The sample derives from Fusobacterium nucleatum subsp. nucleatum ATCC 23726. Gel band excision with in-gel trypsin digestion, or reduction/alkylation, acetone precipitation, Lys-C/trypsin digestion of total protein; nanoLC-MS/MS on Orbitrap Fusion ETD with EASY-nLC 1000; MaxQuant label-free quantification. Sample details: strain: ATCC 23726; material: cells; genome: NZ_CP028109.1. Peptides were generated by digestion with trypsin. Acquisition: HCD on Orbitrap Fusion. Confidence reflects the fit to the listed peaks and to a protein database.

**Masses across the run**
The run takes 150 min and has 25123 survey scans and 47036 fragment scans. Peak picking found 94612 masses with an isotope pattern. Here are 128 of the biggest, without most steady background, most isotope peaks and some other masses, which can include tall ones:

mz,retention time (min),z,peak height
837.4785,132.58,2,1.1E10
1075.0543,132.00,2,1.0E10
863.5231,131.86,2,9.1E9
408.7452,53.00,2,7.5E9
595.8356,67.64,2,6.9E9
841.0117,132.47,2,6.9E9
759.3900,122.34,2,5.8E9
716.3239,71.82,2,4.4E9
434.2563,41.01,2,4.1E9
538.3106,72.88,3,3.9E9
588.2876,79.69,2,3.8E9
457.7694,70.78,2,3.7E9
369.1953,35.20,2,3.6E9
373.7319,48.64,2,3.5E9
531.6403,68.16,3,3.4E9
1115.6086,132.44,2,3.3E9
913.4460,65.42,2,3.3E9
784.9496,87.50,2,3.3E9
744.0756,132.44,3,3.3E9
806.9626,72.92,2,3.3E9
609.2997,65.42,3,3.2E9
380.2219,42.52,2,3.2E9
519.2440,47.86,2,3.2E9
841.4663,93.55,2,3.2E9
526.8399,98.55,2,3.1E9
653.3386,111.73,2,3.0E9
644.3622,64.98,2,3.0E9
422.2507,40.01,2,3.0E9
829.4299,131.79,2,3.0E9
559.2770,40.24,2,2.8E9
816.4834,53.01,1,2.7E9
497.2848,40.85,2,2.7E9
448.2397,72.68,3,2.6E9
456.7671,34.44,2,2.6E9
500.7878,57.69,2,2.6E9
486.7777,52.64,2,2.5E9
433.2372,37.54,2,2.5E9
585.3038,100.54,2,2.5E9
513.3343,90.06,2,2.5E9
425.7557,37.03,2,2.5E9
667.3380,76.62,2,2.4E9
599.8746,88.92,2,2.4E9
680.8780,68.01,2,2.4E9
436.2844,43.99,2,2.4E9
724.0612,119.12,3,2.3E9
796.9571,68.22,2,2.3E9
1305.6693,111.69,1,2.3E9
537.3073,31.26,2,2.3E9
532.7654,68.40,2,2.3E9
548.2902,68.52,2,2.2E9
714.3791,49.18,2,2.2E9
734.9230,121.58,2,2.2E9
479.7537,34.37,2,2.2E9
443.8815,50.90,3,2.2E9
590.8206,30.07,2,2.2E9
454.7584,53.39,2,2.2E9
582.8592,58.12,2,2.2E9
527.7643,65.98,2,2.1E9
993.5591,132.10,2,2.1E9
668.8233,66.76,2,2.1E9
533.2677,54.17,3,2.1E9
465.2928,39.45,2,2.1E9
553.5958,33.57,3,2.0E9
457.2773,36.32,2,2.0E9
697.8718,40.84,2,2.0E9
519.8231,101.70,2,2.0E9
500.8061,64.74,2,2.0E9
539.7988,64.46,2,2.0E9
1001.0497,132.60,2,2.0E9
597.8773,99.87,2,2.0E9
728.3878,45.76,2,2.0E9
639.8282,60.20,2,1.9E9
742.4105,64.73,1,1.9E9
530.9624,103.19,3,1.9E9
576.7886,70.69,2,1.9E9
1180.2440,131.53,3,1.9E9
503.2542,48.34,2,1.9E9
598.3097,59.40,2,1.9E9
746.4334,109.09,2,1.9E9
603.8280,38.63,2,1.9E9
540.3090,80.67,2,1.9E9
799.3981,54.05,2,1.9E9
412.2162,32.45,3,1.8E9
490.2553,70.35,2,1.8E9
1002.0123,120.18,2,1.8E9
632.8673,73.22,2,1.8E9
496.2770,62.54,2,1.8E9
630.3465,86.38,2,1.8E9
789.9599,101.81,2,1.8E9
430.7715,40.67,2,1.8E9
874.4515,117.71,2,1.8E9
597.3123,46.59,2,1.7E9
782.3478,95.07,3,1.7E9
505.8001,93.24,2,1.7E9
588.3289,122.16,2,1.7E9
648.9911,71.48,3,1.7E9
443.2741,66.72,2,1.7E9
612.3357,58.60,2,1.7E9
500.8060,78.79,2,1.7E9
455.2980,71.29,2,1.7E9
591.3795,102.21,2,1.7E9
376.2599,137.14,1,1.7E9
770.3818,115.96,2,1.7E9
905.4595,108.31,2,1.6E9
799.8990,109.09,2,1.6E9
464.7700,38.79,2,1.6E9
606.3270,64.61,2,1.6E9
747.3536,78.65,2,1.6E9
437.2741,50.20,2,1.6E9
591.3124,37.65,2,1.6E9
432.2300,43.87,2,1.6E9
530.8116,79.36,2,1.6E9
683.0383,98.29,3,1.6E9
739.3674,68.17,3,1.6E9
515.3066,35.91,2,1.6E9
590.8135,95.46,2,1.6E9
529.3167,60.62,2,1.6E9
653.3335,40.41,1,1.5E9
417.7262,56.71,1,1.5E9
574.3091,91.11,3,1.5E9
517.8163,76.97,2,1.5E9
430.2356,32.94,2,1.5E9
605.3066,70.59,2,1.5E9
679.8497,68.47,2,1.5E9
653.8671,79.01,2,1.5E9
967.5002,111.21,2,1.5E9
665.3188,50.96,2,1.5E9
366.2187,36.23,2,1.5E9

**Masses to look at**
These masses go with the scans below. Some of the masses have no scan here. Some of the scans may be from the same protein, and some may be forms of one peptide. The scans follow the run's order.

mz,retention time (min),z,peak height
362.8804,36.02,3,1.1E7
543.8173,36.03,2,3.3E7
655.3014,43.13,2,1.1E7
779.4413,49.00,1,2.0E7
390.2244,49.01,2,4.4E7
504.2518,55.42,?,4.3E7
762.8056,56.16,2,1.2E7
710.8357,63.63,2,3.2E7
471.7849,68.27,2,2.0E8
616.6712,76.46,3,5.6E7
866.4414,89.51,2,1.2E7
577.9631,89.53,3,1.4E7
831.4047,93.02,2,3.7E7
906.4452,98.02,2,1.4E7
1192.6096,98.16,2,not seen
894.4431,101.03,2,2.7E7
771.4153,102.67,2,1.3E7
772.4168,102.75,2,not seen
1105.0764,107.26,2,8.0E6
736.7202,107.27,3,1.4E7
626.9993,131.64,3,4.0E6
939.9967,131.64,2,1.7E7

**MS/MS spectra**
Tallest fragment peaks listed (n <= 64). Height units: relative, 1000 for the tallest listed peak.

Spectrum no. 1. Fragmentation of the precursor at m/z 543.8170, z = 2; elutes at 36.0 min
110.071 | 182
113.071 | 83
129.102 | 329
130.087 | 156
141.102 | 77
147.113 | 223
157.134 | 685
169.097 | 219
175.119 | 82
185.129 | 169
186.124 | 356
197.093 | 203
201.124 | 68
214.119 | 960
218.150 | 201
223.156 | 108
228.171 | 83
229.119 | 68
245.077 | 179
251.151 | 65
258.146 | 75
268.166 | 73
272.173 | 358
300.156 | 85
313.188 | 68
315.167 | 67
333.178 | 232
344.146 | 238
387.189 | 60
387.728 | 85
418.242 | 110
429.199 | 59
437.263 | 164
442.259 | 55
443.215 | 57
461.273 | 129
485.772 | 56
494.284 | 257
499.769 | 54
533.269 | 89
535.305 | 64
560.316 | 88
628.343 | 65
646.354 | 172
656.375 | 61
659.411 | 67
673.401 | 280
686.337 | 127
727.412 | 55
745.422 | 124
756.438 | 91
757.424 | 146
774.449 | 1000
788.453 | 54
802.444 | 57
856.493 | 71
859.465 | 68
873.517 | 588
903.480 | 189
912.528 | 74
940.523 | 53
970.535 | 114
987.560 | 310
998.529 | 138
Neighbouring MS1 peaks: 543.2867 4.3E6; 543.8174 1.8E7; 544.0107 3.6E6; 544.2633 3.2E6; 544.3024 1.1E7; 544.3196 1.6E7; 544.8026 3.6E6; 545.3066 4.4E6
Identified fragments:
| m/z | ion |
|---|---|
| 129.102 | y1-H2O |
| 130.087 | y1-NH3 |
| 147.113 | y1 |
| 186.124 | a2 |
| 197.093 | b2-NH3 |
| 201.124 | internal VT |
| 214.119 | b2 |
| 258.146 | y2-H2O |
| 313.188 | b3 |
| 315.167 | internal NVT |
| 387.189 | y3-NH3 |
| 387.728 | y6(2+) |
| 437.263 | y7(2+) |
| 485.772 | y8-NH3(2+) |
| 494.284 | y8(2+) |
| 535.305 | parent-NH3(2+) |
| 560.316 | y4 |
| 656.375 | y5-NH3 |
| 673.401 | y5 |
| 756.438 | y6-H2O |
| 757.424 | y6-NH3 |
| 774.449 | y6 |
| 856.493 | y7-NH3 |
| 873.517 | y7 |
| 912.528 | a8 |
| 940.523 | b8 |
| 970.535 | y8-NH3 |
| 987.560 | y8 |
Peptide call: VNVTLRQEK - 0.99
Source protein: Probable dual-specificity RNA methyltransferase RlmN (rlmN, Q8RFZ9)

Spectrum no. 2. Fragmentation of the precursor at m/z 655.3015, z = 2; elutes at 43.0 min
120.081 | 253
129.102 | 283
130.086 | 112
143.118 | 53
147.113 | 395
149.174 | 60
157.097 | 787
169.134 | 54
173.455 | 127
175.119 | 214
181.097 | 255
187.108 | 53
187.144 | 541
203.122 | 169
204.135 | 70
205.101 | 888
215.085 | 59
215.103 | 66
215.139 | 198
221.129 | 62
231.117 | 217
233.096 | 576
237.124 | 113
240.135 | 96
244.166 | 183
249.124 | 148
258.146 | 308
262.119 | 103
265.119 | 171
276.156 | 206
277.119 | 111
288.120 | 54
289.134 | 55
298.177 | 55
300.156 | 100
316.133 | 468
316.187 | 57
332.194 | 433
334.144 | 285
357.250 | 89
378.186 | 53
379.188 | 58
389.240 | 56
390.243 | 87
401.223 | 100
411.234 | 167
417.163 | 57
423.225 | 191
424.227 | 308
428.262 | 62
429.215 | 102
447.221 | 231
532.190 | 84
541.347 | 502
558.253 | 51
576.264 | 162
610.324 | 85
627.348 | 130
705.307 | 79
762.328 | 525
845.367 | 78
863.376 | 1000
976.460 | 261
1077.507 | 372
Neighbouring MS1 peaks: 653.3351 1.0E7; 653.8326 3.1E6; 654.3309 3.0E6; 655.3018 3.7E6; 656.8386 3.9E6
Identified fragments:
| m/z | ion |
|---|---|
| 129.102 | y1-H2O |
| 130.086 | y1-NH3 |
| 147.113 | y1 |
| 187.144 | internal TI-CO |
| 205.101 | a2 |
| 215.085 | b2-H2O |
| 215.139 | internal TI |
| 233.096 | b2 |
| 258.146 | y2-NH3 |
| 288.120 | internal TGE |
| 298.177 | internal TIT-H2O |
| 316.133 | b3-H2O |
| 316.187 | internal TIT |
| 332.194 | y3 |
| 334.144 | b3 |
| 417.163 | internal TGEE |
| 429.215 | b4-H2O |
| 558.253 | y5-H2O |
| 576.264 | y5 |
| 705.307 | y6 |
| 762.328 | y7 |
| 845.367 | b8-H2O |
| 863.376 | b8 |
| 976.460 | y9 |
| 1077.507 | y10 |
Peptide call: TMTITGEEDGQK - 0.99
Source protein: MORN repeat protein (HMPREF0397_1172, D5RD87)

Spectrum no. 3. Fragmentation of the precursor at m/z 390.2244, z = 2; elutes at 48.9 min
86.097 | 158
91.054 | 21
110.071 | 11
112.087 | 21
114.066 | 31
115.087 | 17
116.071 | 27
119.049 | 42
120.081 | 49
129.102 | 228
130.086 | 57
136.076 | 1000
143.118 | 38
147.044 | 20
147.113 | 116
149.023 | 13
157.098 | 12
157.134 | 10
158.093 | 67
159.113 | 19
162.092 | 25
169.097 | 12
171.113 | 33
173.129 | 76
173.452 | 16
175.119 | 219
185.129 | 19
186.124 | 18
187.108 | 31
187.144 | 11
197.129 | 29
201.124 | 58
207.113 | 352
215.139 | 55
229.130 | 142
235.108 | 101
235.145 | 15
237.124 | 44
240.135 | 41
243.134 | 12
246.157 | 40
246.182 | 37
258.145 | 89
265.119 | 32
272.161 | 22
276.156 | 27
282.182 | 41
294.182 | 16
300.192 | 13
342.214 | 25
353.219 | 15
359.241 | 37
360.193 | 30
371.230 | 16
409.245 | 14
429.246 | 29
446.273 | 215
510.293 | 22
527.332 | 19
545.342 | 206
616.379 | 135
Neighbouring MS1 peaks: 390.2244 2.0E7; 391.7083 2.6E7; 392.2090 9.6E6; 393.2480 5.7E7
Identified fragments:
| m/z | ion |
|---|---|
| 86.097 | imm(L/I) |
| 112.087 | imm(R-NH3) |
| 136.076 | imm(Y) |
| 143.118 | internal AV-CO |
| 157.134 | internal IA-CO |
| 158.093 | y1-NH3 |
| 159.113 | internal VS-CO |
| 169.097 | internal VS-H2O |
| 171.113 | internal AV |
| 173.129 | internal SI-CO |
| 175.119 | y1 |
| 185.129 | internal IA |
| 187.108 | internal VS |
| 201.124 | internal SI |
| 207.113 | a2 |
| 229.130 | y2-NH3 |
| 235.108 | b2 |
| 240.135 | internal AVS-H2O |
| 246.157 | y2 |
| 258.145 | internal AVS |
| 272.161 | internal SIA |
| 282.182 | internal VSI-H2O |
| 300.192 | internal VSI |
| 342.214 | y3-NH3 |
| 359.241 | y3 |
| 371.230 | internal AVSI |
| 429.246 | y4-NH3 |
| 446.273 | y4 |
| 527.332 | y5-H2O |
| 545.342 | y5 |
| 616.379 | y6 |
Peptide call: YAVSIAR - 0.99
Source protein: Tetratricopeptide repeat protein (HMPREF0397_1750, D5REW5)

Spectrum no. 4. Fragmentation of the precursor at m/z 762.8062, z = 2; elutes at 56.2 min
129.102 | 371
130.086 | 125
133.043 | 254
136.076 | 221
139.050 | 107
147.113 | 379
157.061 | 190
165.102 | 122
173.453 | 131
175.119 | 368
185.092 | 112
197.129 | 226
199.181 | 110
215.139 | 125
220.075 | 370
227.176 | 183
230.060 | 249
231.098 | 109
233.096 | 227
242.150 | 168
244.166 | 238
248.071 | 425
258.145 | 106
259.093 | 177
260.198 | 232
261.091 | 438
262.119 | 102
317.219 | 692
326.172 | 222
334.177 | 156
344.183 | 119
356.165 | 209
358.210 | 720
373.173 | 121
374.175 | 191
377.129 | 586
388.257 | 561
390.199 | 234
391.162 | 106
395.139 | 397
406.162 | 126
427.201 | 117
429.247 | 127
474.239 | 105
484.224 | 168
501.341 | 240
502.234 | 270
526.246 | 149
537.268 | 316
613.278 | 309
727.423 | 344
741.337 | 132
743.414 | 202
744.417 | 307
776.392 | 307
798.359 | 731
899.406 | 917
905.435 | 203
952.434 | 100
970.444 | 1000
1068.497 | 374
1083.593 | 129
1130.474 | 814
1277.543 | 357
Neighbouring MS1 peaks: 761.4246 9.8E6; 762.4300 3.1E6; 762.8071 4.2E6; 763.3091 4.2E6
Identified fragments:
| m/z | ion |
|---|---|
| 133.043 | a1 |
| 136.076 | imm(Y) |
| 175.119 | y1 |
| 220.075 | a2 |
| 230.060 | b2-H2O |
| 248.071 | b2 |
| 377.129 | b3-H2O |
| 395.139 | b3 |
| 526.246 | y4 |
| 613.278 | y5 |
| 741.337 | y6 |
| 798.359 | y7 |
| 899.406 | y8 |
| 952.434 | y9-H2O |
| 970.444 | y9 |
| 1130.474 | y10 |
| 1277.543 | y11 |
Peptide call: C[Carbamidomethyl]SFC[Carbamidomethyl]ATGQSGYMR - 0.99
Source protein: Probable dual-specificity RNA methyltransferase RlmN (rlmN, Q8RFZ9)
Probably mixed in: ITEIYEGTSEVQR/2 at m/z 762.88, with b2 215.139, b3 344.183, y7 776.392, y8 905.435, y9 1068.497

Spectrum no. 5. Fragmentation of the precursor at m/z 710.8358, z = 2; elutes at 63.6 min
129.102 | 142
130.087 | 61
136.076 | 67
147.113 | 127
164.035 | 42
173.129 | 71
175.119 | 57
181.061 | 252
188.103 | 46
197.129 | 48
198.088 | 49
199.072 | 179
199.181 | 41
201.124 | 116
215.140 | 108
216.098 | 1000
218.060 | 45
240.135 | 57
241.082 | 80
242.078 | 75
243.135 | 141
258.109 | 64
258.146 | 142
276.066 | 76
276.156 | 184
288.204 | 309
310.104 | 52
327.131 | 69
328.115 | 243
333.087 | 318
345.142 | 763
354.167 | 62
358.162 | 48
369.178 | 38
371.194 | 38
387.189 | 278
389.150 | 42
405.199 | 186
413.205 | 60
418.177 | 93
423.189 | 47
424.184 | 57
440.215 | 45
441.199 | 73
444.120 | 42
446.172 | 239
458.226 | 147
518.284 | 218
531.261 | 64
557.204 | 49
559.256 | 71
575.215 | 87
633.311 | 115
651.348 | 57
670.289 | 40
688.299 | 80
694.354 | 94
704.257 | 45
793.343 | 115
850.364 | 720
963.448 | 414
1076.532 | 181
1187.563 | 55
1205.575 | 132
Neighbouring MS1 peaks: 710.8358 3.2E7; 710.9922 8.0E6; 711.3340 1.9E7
Identified fragments:
| m/z | ion |
|---|---|
| 129.102 | y1-H2O |
| 130.087 | y1-NH3 |
| 147.113 | y1 |
| 188.103 | a2 |
| 198.088 | b2-H2O |
| 199.072 | b2-NH3 |
| 215.140 | internal EL-CO |
| 216.098 | b2 |
| 218.060 | internal GC[Carbamidomethyl] |
| 243.135 | internal EL |
| 258.109 | internal QE |
| 258.146 | y2-H2O |
| 276.066 | internal C[Carbamidomethyl]D |
| 276.156 | y2 |
| 327.131 | b3-H2O |
| 328.115 | b3-NH3 |
| 333.087 | internal GC[Carbamidomethyl]D |
| 345.142 | b3 |
| 358.162 | internal DIE |
| 371.194 | internal QEL |
| 387.189 | y3-H2O |
| 389.150 | internal C[Carbamidomethyl]DI |
| 405.199 | y3 |
| 440.215 | b4-H2O |
| 441.199 | b4-NH3 |
| 446.172 | internal LGC[Carbamidomethyl]D |
| 458.226 | b4 |
| 518.284 | y4 |
| 633.311 | y5 |
| 793.343 | y6 |
| 850.364 | y7 |
| 963.448 | y8 |
| 1076.532 | y9 |
| 1187.563 | y10-H2O |
| 1205.575 | y10 |
Peptide call: SQELLGC[Carbamidomethyl]DIEEK - 0.99
Source protein: Transcriptional regulator, Fur family (fur, D5RF72)

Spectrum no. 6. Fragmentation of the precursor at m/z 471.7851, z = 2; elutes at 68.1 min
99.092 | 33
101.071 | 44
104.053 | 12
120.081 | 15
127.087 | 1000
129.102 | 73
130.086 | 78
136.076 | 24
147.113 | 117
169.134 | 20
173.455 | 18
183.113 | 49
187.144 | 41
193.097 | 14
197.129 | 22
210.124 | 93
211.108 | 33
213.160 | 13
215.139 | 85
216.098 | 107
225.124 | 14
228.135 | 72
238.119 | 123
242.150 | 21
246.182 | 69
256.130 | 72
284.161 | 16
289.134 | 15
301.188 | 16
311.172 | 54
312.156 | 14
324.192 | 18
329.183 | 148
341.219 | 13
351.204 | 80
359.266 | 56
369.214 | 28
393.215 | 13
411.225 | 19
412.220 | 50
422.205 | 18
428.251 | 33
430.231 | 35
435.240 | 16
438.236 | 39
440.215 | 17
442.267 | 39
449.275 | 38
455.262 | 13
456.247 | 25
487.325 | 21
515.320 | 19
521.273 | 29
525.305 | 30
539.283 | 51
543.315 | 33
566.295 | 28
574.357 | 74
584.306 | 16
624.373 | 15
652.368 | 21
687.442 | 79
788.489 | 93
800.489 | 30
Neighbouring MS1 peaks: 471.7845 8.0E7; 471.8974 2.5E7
Identified fragments:
| m/z | ion |
|---|---|
| 129.102 | y1-H2O |
| 130.086 | y1-NH3 |
| 147.113 | y1 |
| 215.139 | a2 |
| 225.124 | b2-H2O |
| 246.182 | y2 |
| 329.183 | a3 |
| 359.266 | y3 |
| 566.295 | b5-H2O |
| 584.306 | b5 |
Peptide call: LENINLVK - 0.25
Source protein: PTS beta-glucoside transporter subunit IIBCA (DNF10_01535, A0A323UCW3), if the peptide is right

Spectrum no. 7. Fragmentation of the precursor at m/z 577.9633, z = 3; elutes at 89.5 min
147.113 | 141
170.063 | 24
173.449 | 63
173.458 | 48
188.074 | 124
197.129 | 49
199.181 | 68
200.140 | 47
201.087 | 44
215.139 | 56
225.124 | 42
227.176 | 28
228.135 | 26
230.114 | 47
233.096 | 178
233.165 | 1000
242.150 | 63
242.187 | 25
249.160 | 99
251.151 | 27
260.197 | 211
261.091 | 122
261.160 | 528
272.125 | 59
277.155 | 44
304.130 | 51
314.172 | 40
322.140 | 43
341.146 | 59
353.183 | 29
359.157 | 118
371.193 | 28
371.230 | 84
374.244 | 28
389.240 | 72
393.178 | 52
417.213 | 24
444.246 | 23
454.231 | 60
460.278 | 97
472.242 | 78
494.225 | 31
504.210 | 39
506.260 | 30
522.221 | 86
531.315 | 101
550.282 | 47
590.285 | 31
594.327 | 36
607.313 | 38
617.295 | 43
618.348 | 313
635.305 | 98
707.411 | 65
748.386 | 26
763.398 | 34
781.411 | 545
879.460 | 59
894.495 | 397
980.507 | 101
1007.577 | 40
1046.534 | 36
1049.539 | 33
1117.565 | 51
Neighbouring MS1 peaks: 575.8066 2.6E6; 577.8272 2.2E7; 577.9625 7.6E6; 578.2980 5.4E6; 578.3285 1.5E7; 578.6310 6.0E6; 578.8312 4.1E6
Identified fragments:
| m/z | ion |
|---|---|
| 147.113 | y1 |
| 233.096 | a2 |
| 242.187 | y2-H2O |
| 260.197 | y2 |
| 261.091 | b2 |
| 550.282 | y10-H2O(2+) |
| 594.327 | y5 |
| 607.313 | y11-NH3(2+) |
| 707.411 | y6 |
| 879.460 | y8 |
| 980.507 | y9 |
| 1117.565 | y10 |
Peptide call: MELQLHTGDIGNYLK - 0.99
Source protein: Transcriptional regulator, Fur family (fur, D5RF72)
Probably mixed in: FLIYSAAELK/2 at m/z 577.83, with b2 261.160, b3 374.244, y3 389.240, y4 460.278, y5 531.315, y6 618.348, y7 781.411, y8 894.495, y9 1007.577

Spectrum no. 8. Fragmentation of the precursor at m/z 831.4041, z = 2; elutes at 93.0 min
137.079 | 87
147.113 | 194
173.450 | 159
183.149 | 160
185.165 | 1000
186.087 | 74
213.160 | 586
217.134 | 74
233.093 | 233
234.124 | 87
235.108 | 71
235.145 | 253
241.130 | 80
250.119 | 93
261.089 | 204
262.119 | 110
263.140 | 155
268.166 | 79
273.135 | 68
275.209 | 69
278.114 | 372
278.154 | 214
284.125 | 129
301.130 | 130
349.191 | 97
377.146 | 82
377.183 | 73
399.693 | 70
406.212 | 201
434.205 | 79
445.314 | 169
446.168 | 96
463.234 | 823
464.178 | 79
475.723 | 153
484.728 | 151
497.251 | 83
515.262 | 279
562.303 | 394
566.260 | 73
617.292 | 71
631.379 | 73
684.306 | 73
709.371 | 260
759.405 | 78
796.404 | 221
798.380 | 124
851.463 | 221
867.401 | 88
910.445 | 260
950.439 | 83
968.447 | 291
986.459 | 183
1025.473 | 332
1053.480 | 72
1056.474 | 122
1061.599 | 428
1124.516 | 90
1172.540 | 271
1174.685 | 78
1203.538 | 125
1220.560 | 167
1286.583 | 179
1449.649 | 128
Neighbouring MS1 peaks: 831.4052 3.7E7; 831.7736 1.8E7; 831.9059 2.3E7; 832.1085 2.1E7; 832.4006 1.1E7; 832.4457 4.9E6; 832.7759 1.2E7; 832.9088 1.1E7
Identified fragments:
| m/z | ion |
|---|---|
| 147.113 | y1 |
| 185.165 | a2 |
| 186.087 | internal GGA |
| 213.160 | b2 |
| 234.124 | internal NF-CO |
| 235.108 | internal SF |
| 235.145 | internal VY-CO |
| 250.119 | internal YN-CO |
| 262.119 | internal NF |
| 263.140 | internal VY |
| 278.114 | internal YN |
| 278.154 | y2 |
| 349.191 | y3 |
| 377.146 | internal NFD |
| 377.183 | internal VYN |
| 406.212 | y4 |
| 463.234 | y5 |
| 464.178 | internal FDNS |
| 562.303 | y6 |
| 709.371 | y7 |
| 796.404 | y8 |
| 910.445 | y9 |
| 1025.473 | y10 |
| 1172.540 | y11 |
| 1286.583 | y12 |
| 1449.649 | y13 |
Peptide call: IVYNFDNSFVGGAMK - 0.99
Source protein: MORN repeat protein (HMPREF0397_1172, D5RD87)
Probably mixed in: HYTLPADSTYAVLPIGYADGLKK/3 at m/z 831.77, with y2 275.209, b2 301.130, y4 445.314, b4 515.262, y6 631.379, b7 798.380, y8 851.463, b9 986.459, y10 1061.599, y11 1174.685, b11 1220.560

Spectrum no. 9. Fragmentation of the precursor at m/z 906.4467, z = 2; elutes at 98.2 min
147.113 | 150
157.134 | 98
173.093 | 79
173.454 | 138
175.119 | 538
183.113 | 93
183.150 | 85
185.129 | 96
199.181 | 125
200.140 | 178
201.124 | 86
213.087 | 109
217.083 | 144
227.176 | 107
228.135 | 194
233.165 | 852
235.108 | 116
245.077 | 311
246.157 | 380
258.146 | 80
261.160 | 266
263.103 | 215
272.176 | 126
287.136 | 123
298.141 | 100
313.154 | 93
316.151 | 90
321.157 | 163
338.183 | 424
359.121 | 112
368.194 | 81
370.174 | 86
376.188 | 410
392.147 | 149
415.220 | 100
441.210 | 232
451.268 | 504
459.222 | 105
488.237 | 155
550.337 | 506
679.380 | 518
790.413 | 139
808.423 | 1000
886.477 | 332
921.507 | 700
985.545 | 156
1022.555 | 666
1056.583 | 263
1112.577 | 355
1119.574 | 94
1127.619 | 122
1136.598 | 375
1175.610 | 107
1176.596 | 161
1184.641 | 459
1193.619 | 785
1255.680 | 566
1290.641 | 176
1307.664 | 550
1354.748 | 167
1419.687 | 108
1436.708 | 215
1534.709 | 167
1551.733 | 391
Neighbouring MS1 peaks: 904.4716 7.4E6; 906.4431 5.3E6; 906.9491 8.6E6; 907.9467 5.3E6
Identified fragments:
| m/z | ion |
|---|---|
| 175.119 | y1 |
| 217.083 | internal DE-CO |
| 233.165 | a2 |
| 235.108 | internal FD-CO |
| 245.077 | internal DE |
| 261.160 | b2 |
| 263.103 | internal FD |
| 321.157 | y2-NH3 |
| 338.183 | y2 |
| 359.121 | internal DEN |
| 376.188 | b3 |
| 392.147 | internal FDE |
| 451.268 | y3 |
| 550.337 | y4 |
| 679.380 | y5 |
| 790.413 | y6-H2O |
| 808.423 | y6 |
| 921.507 | y7 |
| 1022.555 | y8 |
| 1119.574 | y9-NH3 |
| 1136.598 | y9 |
| 1175.610 | y10-H2O |
| 1176.596 | y10-NH3 |
| 1193.619 | y10 |
| 1290.641 | y11-NH3 |
| 1307.664 | y11 |
| 1419.687 | y12-NH3 |
| 1436.708 | y12 |
| 1534.709 | y13-NH3 |
| 1551.733 | y13 |
Peptide call: LFDENGNTIEEVIYR - 0.99
Source protein: MORN repeat protein (HMPREF0397_1172, D5RD87)

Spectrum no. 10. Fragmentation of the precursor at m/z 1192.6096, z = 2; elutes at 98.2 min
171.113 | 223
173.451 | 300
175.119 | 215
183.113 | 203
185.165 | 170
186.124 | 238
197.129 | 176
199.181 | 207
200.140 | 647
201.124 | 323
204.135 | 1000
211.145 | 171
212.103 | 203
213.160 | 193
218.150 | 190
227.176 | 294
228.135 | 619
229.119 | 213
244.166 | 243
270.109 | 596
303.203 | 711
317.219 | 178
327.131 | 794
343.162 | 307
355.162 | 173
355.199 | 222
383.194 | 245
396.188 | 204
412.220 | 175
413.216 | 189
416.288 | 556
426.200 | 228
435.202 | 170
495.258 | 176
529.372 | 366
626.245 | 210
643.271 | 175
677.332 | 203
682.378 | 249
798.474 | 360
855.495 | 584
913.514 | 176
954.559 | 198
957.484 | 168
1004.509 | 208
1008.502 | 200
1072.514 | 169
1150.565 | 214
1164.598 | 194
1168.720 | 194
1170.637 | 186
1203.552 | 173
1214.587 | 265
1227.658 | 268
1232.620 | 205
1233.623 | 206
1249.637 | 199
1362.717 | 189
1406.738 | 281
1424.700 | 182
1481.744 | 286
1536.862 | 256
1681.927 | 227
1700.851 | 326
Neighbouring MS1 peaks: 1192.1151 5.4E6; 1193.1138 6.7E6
Identified fragments: none
Peptide call: unidentified

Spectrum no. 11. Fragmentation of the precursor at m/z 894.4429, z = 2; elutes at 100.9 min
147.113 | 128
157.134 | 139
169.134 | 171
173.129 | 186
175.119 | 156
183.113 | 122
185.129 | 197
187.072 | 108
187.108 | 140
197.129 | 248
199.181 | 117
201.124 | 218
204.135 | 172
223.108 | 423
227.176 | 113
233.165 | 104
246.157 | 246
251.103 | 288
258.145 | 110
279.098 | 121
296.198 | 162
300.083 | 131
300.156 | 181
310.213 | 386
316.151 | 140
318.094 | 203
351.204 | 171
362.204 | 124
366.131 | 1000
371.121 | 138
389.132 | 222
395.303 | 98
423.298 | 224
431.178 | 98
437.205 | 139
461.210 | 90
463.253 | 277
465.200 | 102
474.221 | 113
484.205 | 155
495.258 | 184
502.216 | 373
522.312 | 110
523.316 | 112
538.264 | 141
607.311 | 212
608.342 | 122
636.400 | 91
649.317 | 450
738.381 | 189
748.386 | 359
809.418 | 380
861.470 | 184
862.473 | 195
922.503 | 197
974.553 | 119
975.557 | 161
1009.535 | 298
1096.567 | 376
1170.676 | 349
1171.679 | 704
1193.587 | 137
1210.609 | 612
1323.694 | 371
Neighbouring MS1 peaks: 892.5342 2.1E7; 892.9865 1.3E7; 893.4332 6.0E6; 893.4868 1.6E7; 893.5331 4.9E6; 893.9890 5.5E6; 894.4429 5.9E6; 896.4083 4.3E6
Identified fragments:
| m/z | ion |
|---|---|
| 175.119 | y1 |
| 223.108 | a2 |
| 246.157 | y2 |
| 251.103 | b2 |
| 366.131 | b3 |
| 437.205 | a4 |
| 465.200 | b4 |
| 538.264 | y4 |
| 738.381 | y6 |
| 809.418 | y7 |
| 922.503 | y8 |
| 1009.535 | y9 |
| 1096.567 | y10 |
| 1193.587 | y11-NH3 |
| 1210.609 | y11 |
| 1323.694 | y12 |
Peptide call: SYDVLNSSIASIYEAR - 0.99
Source protein: MORN repeat protein (HMPREF0397_1172, D5RD87)

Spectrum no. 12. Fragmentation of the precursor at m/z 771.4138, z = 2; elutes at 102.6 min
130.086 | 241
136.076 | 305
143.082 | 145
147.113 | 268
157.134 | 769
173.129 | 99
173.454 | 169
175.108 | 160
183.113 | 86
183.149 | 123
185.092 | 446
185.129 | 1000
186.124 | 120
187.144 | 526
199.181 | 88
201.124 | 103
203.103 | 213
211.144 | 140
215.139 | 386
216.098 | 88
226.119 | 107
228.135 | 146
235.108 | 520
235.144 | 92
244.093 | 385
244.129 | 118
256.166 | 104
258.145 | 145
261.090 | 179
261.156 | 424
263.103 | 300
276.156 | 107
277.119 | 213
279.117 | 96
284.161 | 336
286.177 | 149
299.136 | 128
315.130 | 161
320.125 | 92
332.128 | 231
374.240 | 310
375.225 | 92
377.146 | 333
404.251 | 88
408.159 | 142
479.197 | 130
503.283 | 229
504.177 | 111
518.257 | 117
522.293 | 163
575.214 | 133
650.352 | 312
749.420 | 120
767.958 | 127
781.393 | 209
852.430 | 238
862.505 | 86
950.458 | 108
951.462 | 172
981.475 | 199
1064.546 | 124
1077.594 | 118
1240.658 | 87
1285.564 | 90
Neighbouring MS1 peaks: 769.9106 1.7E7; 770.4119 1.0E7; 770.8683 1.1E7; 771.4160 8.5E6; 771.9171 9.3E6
Identified fragments:
| m/z | ion |
|---|---|
| 130.086 | y1-NH3 |
| 136.076 | imm(Y) |
| 147.113 | y1 |
| 175.108 | a2 |
| 185.092 | b2-H2O |
| 203.103 | b2 |
| 258.145 | y2-H2O |
| 276.156 | y2 |
| 284.161 | b3-H2O |
| 375.225 | y3 |
| 522.293 | y4 |
| 749.420 | y6 |
| 862.505 | y7 |
| 1077.594 | y9 |
| 1240.658 | y10 |
Peptide call: TTVYNTLNLFVEK - 0.99
Source protein: Transcriptional regulator, Fur family (fur, D5RF72)

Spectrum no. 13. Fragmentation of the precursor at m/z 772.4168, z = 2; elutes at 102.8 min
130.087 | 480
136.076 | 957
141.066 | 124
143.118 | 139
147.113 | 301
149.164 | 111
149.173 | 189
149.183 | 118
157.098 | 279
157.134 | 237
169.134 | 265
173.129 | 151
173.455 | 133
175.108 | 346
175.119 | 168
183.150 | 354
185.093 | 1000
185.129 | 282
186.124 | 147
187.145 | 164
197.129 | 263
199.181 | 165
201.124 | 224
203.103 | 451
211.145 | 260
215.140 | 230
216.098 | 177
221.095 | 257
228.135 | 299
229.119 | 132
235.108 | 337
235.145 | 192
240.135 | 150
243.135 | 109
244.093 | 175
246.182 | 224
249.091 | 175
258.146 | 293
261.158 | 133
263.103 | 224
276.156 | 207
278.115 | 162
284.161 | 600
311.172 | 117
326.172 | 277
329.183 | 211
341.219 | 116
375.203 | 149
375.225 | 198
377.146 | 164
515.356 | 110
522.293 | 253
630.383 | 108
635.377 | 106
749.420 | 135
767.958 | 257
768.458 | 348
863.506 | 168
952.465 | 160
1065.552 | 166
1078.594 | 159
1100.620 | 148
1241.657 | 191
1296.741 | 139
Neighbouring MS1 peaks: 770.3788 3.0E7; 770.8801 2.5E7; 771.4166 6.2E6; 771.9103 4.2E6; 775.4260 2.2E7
Identified fragments:
| m/z | ion |
|---|---|
| 130.087 | y1-NH3 |
| 136.076 | imm(Y) |
| 147.113 | y1 |
| 175.108 | a2 |
| 185.093 | b2-H2O |
| 203.103 | b2 |
| 258.146 | y2-H2O |
| 276.156 | y2 |
| 284.161 | b3-H2O |
| 311.172 | internal TLN-H2O |
| 329.183 | internal TLN |
| 341.219 | internal LNL |
| 375.203 | internal NLF |
| 375.225 | y3 |
| 522.293 | y4 |
| 635.377 | y5 |
| 749.420 | y6 |
Peptide call: TTVYN[Deamidated]TLNLFVEK as its M+1 isotope - 0.65 or TTVYNTLNLFVEK as its M+2 isotope - 0.20
Deamidation and a 13C precursor both add about 1 Da.
Source protein: Transcriptional regulator, Fur family (fur, D5RF72)

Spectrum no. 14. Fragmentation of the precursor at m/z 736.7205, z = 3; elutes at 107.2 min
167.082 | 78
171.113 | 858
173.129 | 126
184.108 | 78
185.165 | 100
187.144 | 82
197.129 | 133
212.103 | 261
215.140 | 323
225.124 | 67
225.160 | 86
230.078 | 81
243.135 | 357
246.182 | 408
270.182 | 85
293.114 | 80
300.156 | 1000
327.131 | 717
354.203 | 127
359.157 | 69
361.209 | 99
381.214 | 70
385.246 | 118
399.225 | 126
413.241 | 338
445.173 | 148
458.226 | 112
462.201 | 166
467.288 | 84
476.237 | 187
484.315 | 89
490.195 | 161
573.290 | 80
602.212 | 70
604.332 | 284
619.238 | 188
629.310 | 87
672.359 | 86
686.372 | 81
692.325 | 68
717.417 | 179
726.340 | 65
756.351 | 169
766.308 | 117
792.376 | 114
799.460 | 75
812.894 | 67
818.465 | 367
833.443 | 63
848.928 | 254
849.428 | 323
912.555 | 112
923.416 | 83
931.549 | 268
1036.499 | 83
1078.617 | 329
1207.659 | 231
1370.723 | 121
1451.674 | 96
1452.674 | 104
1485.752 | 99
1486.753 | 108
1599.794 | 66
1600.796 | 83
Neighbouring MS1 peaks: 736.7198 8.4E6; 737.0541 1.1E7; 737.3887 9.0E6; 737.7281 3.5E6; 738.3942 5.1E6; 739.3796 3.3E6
Identified fragments:
| m/z | ion |
|---|---|
| 171.113 | b2 |
| 184.108 | internal PN-CO |
| 187.144 | internal LT-CO |
| 197.129 | internal VP |
| 212.103 | internal PN |
| 215.140 | internal LT |
| 225.124 | internal LE-H2O |
| 230.078 | internal ND |
| 243.135 | internal LE |
| 246.182 | y2 |
| 293.114 | internal YE |
| 300.156 | b3 |
| 327.131 | internal PND |
| 359.157 | internal KDD |
| 361.209 | y3 |
| 385.246 | a4 |
| 413.241 | b4 |
| 458.226 | y4-H2O |
| 476.237 | y4 |
| 490.195 | internal PNDY |
| 604.332 | y5 |
| 619.238 | internal PNDYE |
| 717.417 | y6 |
| 766.308 | internal PNDYEF |
| 818.465 | y7 |
| 848.928 | y14(2+) |
| 849.428 | y14(2+) isotope |
| 931.549 | y8 |
| 1078.617 | y9 |
| 1207.659 | y10 |
| 1370.723 | y11 |
| 1485.752 | y12 |
| 1486.753 | y12 isotope |
| 1599.794 | y13 |
| 1600.796 | y13 isotope |
Peptide call: GLELVPNDYEFLTLKDDVK - 0.99
Source protein: Tetratricopeptide repeat protein (HMPREF0397_1750, D5REW5)
Probably mixed in: RDIPM[Oxidation]YMIVYPLQNVITK/3 at m/z 737.39, with b5 629.310, b6 792.376, y8 912.555, b7 923.416, b8 1036.499

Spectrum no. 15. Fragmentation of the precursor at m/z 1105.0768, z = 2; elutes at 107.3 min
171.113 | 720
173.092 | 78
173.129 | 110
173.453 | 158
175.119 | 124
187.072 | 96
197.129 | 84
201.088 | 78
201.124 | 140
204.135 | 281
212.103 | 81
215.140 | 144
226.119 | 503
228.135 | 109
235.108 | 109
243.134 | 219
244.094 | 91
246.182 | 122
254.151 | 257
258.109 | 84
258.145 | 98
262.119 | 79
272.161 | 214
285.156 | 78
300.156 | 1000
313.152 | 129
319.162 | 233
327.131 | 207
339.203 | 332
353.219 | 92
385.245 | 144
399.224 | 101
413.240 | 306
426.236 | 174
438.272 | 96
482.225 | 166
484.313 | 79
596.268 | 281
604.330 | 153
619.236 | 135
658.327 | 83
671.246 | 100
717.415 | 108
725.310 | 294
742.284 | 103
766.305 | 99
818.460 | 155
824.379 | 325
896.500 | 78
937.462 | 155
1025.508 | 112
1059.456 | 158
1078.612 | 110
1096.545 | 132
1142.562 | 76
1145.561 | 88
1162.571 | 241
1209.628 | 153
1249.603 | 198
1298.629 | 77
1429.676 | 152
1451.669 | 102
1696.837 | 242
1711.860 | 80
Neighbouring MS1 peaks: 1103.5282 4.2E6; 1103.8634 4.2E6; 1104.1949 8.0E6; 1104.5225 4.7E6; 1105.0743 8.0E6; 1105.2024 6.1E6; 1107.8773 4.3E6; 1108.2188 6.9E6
Identified fragments:
| m/z | ion |
|---|---|
| 171.113 | b2 |
| 246.182 | y2 |
| 272.161 | a3 |
| 300.156 | b3 |
| 327.131 | internal PND |
| 385.245 | a4 |
| 413.240 | b4 |
| 604.330 | y5 |
| 619.236 | internal PNDYE |
| 717.415 | y6 |
| 766.305 | internal PNDYEF |
| 818.460 | y7 |
| 1078.612 | y9 |
| 1696.837 | y14 |
Peptide call: GLELVPNDYEFLTLKDDVK as its M+1 isotope - 0.99
Source protein: Tetratricopeptide repeat protein (HMPREF0397_1750, D5REW5)

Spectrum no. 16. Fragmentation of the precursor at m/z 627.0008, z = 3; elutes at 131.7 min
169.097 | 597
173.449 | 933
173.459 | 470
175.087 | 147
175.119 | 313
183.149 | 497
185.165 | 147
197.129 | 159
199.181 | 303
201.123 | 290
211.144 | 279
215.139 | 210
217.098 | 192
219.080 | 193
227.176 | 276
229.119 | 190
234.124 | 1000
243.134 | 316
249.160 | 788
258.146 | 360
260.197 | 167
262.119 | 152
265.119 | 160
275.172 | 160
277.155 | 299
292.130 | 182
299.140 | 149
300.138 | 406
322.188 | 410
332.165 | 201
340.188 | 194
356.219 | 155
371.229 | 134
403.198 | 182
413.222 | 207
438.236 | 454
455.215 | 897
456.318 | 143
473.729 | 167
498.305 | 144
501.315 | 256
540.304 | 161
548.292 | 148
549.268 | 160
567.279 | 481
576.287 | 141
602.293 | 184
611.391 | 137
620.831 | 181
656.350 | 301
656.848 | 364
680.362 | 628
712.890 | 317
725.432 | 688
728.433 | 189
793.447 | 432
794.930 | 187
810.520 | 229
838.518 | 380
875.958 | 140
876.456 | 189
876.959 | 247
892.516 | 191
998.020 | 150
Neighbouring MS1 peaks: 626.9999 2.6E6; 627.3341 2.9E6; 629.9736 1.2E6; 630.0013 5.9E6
Identified fragments:
| m/z | ion |
|---|---|
| 234.124 | a2 |
| 258.146 | y2-NH3 |
| 262.119 | b2 |
| 275.172 | y2 |
| 340.188 | internal PLE |
| 356.219 | internal LIE |
| 371.229 | internal LSAV |
| 438.236 | y3 |
| 455.215 | internal PLED |
| 549.268 | y4-H2O |
| 567.279 | y4 |
| 680.362 | y5 |
| 793.447 | y6 |
| 892.516 | y7 |
Peptide call: NFPLEDLSAVLIEYQK - 0.90
Source protein: Probable dual-specificity RNA methyltransferase RlmN (rlmN, Q8RFZ9)

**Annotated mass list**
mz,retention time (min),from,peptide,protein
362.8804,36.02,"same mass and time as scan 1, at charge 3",VNVTLRQEK,rlmN
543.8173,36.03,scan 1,VNVTLRQEK,rlmN
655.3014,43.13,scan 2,TMTITGEEDGQK,MORN repeat protein (D5RD87)
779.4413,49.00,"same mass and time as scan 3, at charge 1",YAVSIAR,Tetratricopeptide repeat protein (D5REW5)
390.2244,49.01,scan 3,YAVSIAR,Tetratricopeptide repeat protein (D5REW5)
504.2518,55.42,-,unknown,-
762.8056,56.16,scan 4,C[Carbamidomethyl]SFC[Carbamidomethyl]ATGQSGYMR,rlmN
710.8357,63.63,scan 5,SQELLGC[Carbamidomethyl]DIEEK,fur
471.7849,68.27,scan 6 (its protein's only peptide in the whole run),LENINLVK (only a guess),"PTS beta-glucoside transporter subunit IIBCA (A0A323UCW3), if the peptide is right (rests on one peptide)"
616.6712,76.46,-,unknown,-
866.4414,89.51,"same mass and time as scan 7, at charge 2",MELQLHTGDIGNYLK,fur
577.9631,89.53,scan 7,MELQLHTGDIGNYLK,fur
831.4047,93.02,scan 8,IVYNFDNSFVGGAMK,MORN repeat protein (D5RD87)
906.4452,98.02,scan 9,LFDENGNTIEEVIYR,MORN repeat protein (D5RD87)
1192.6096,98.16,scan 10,unknown,-
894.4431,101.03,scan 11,SYDVLNSSIASIYEAR,MORN repeat protein (D5RD87)
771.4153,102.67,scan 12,TTVYNTLNLFVEK,fur
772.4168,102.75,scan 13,TTVYN[Deamidated]TLNLFVEK as its M+1 isotope (uncertain),fur
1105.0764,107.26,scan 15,GLELVPNDYEFLTLKDDVK as its M+1 isotope,Tetratricopeptide repeat protein (D5REW5)
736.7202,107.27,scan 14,GLELVPNDYEFLTLKDDVK,Tetratricopeptide repeat protein (D5REW5)
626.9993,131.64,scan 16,NFPLEDLSAVLIEYQK,rlmN
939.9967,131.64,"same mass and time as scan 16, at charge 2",NFPLEDLSAVLIEYQK,rlmN

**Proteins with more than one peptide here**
- Scans 1, 4 and 16: 3 peptides of Probable dual-specificity RNA methyltransferase RlmN (rlmN, Q8RFZ9). These scans cover residues 125-137, 244-259 and 330-338 of its 358 residues.
- Scans 2, 8, 9 and 11: 4 peptides of MORN repeat protein (HMPREF0397_1172, D5RD87). These scans cover residues 168-183, 196-207, 210-224 and 272-286 of its 295 residues.
- Scans 3, 14 and 15: 2 peptides of Tetratricopeptide repeat protein (HMPREF0397_1750, D5REW5). These scans cover residues 86-92 and 140-158 of its 205 residues.
- Scans 5, 7, 12 and 13: 3 peptides of Transcriptional regulator, Fur family (fur, D5RF72). These scans cover residues 1-15, 58-70 and 115-126 of its 142 residues.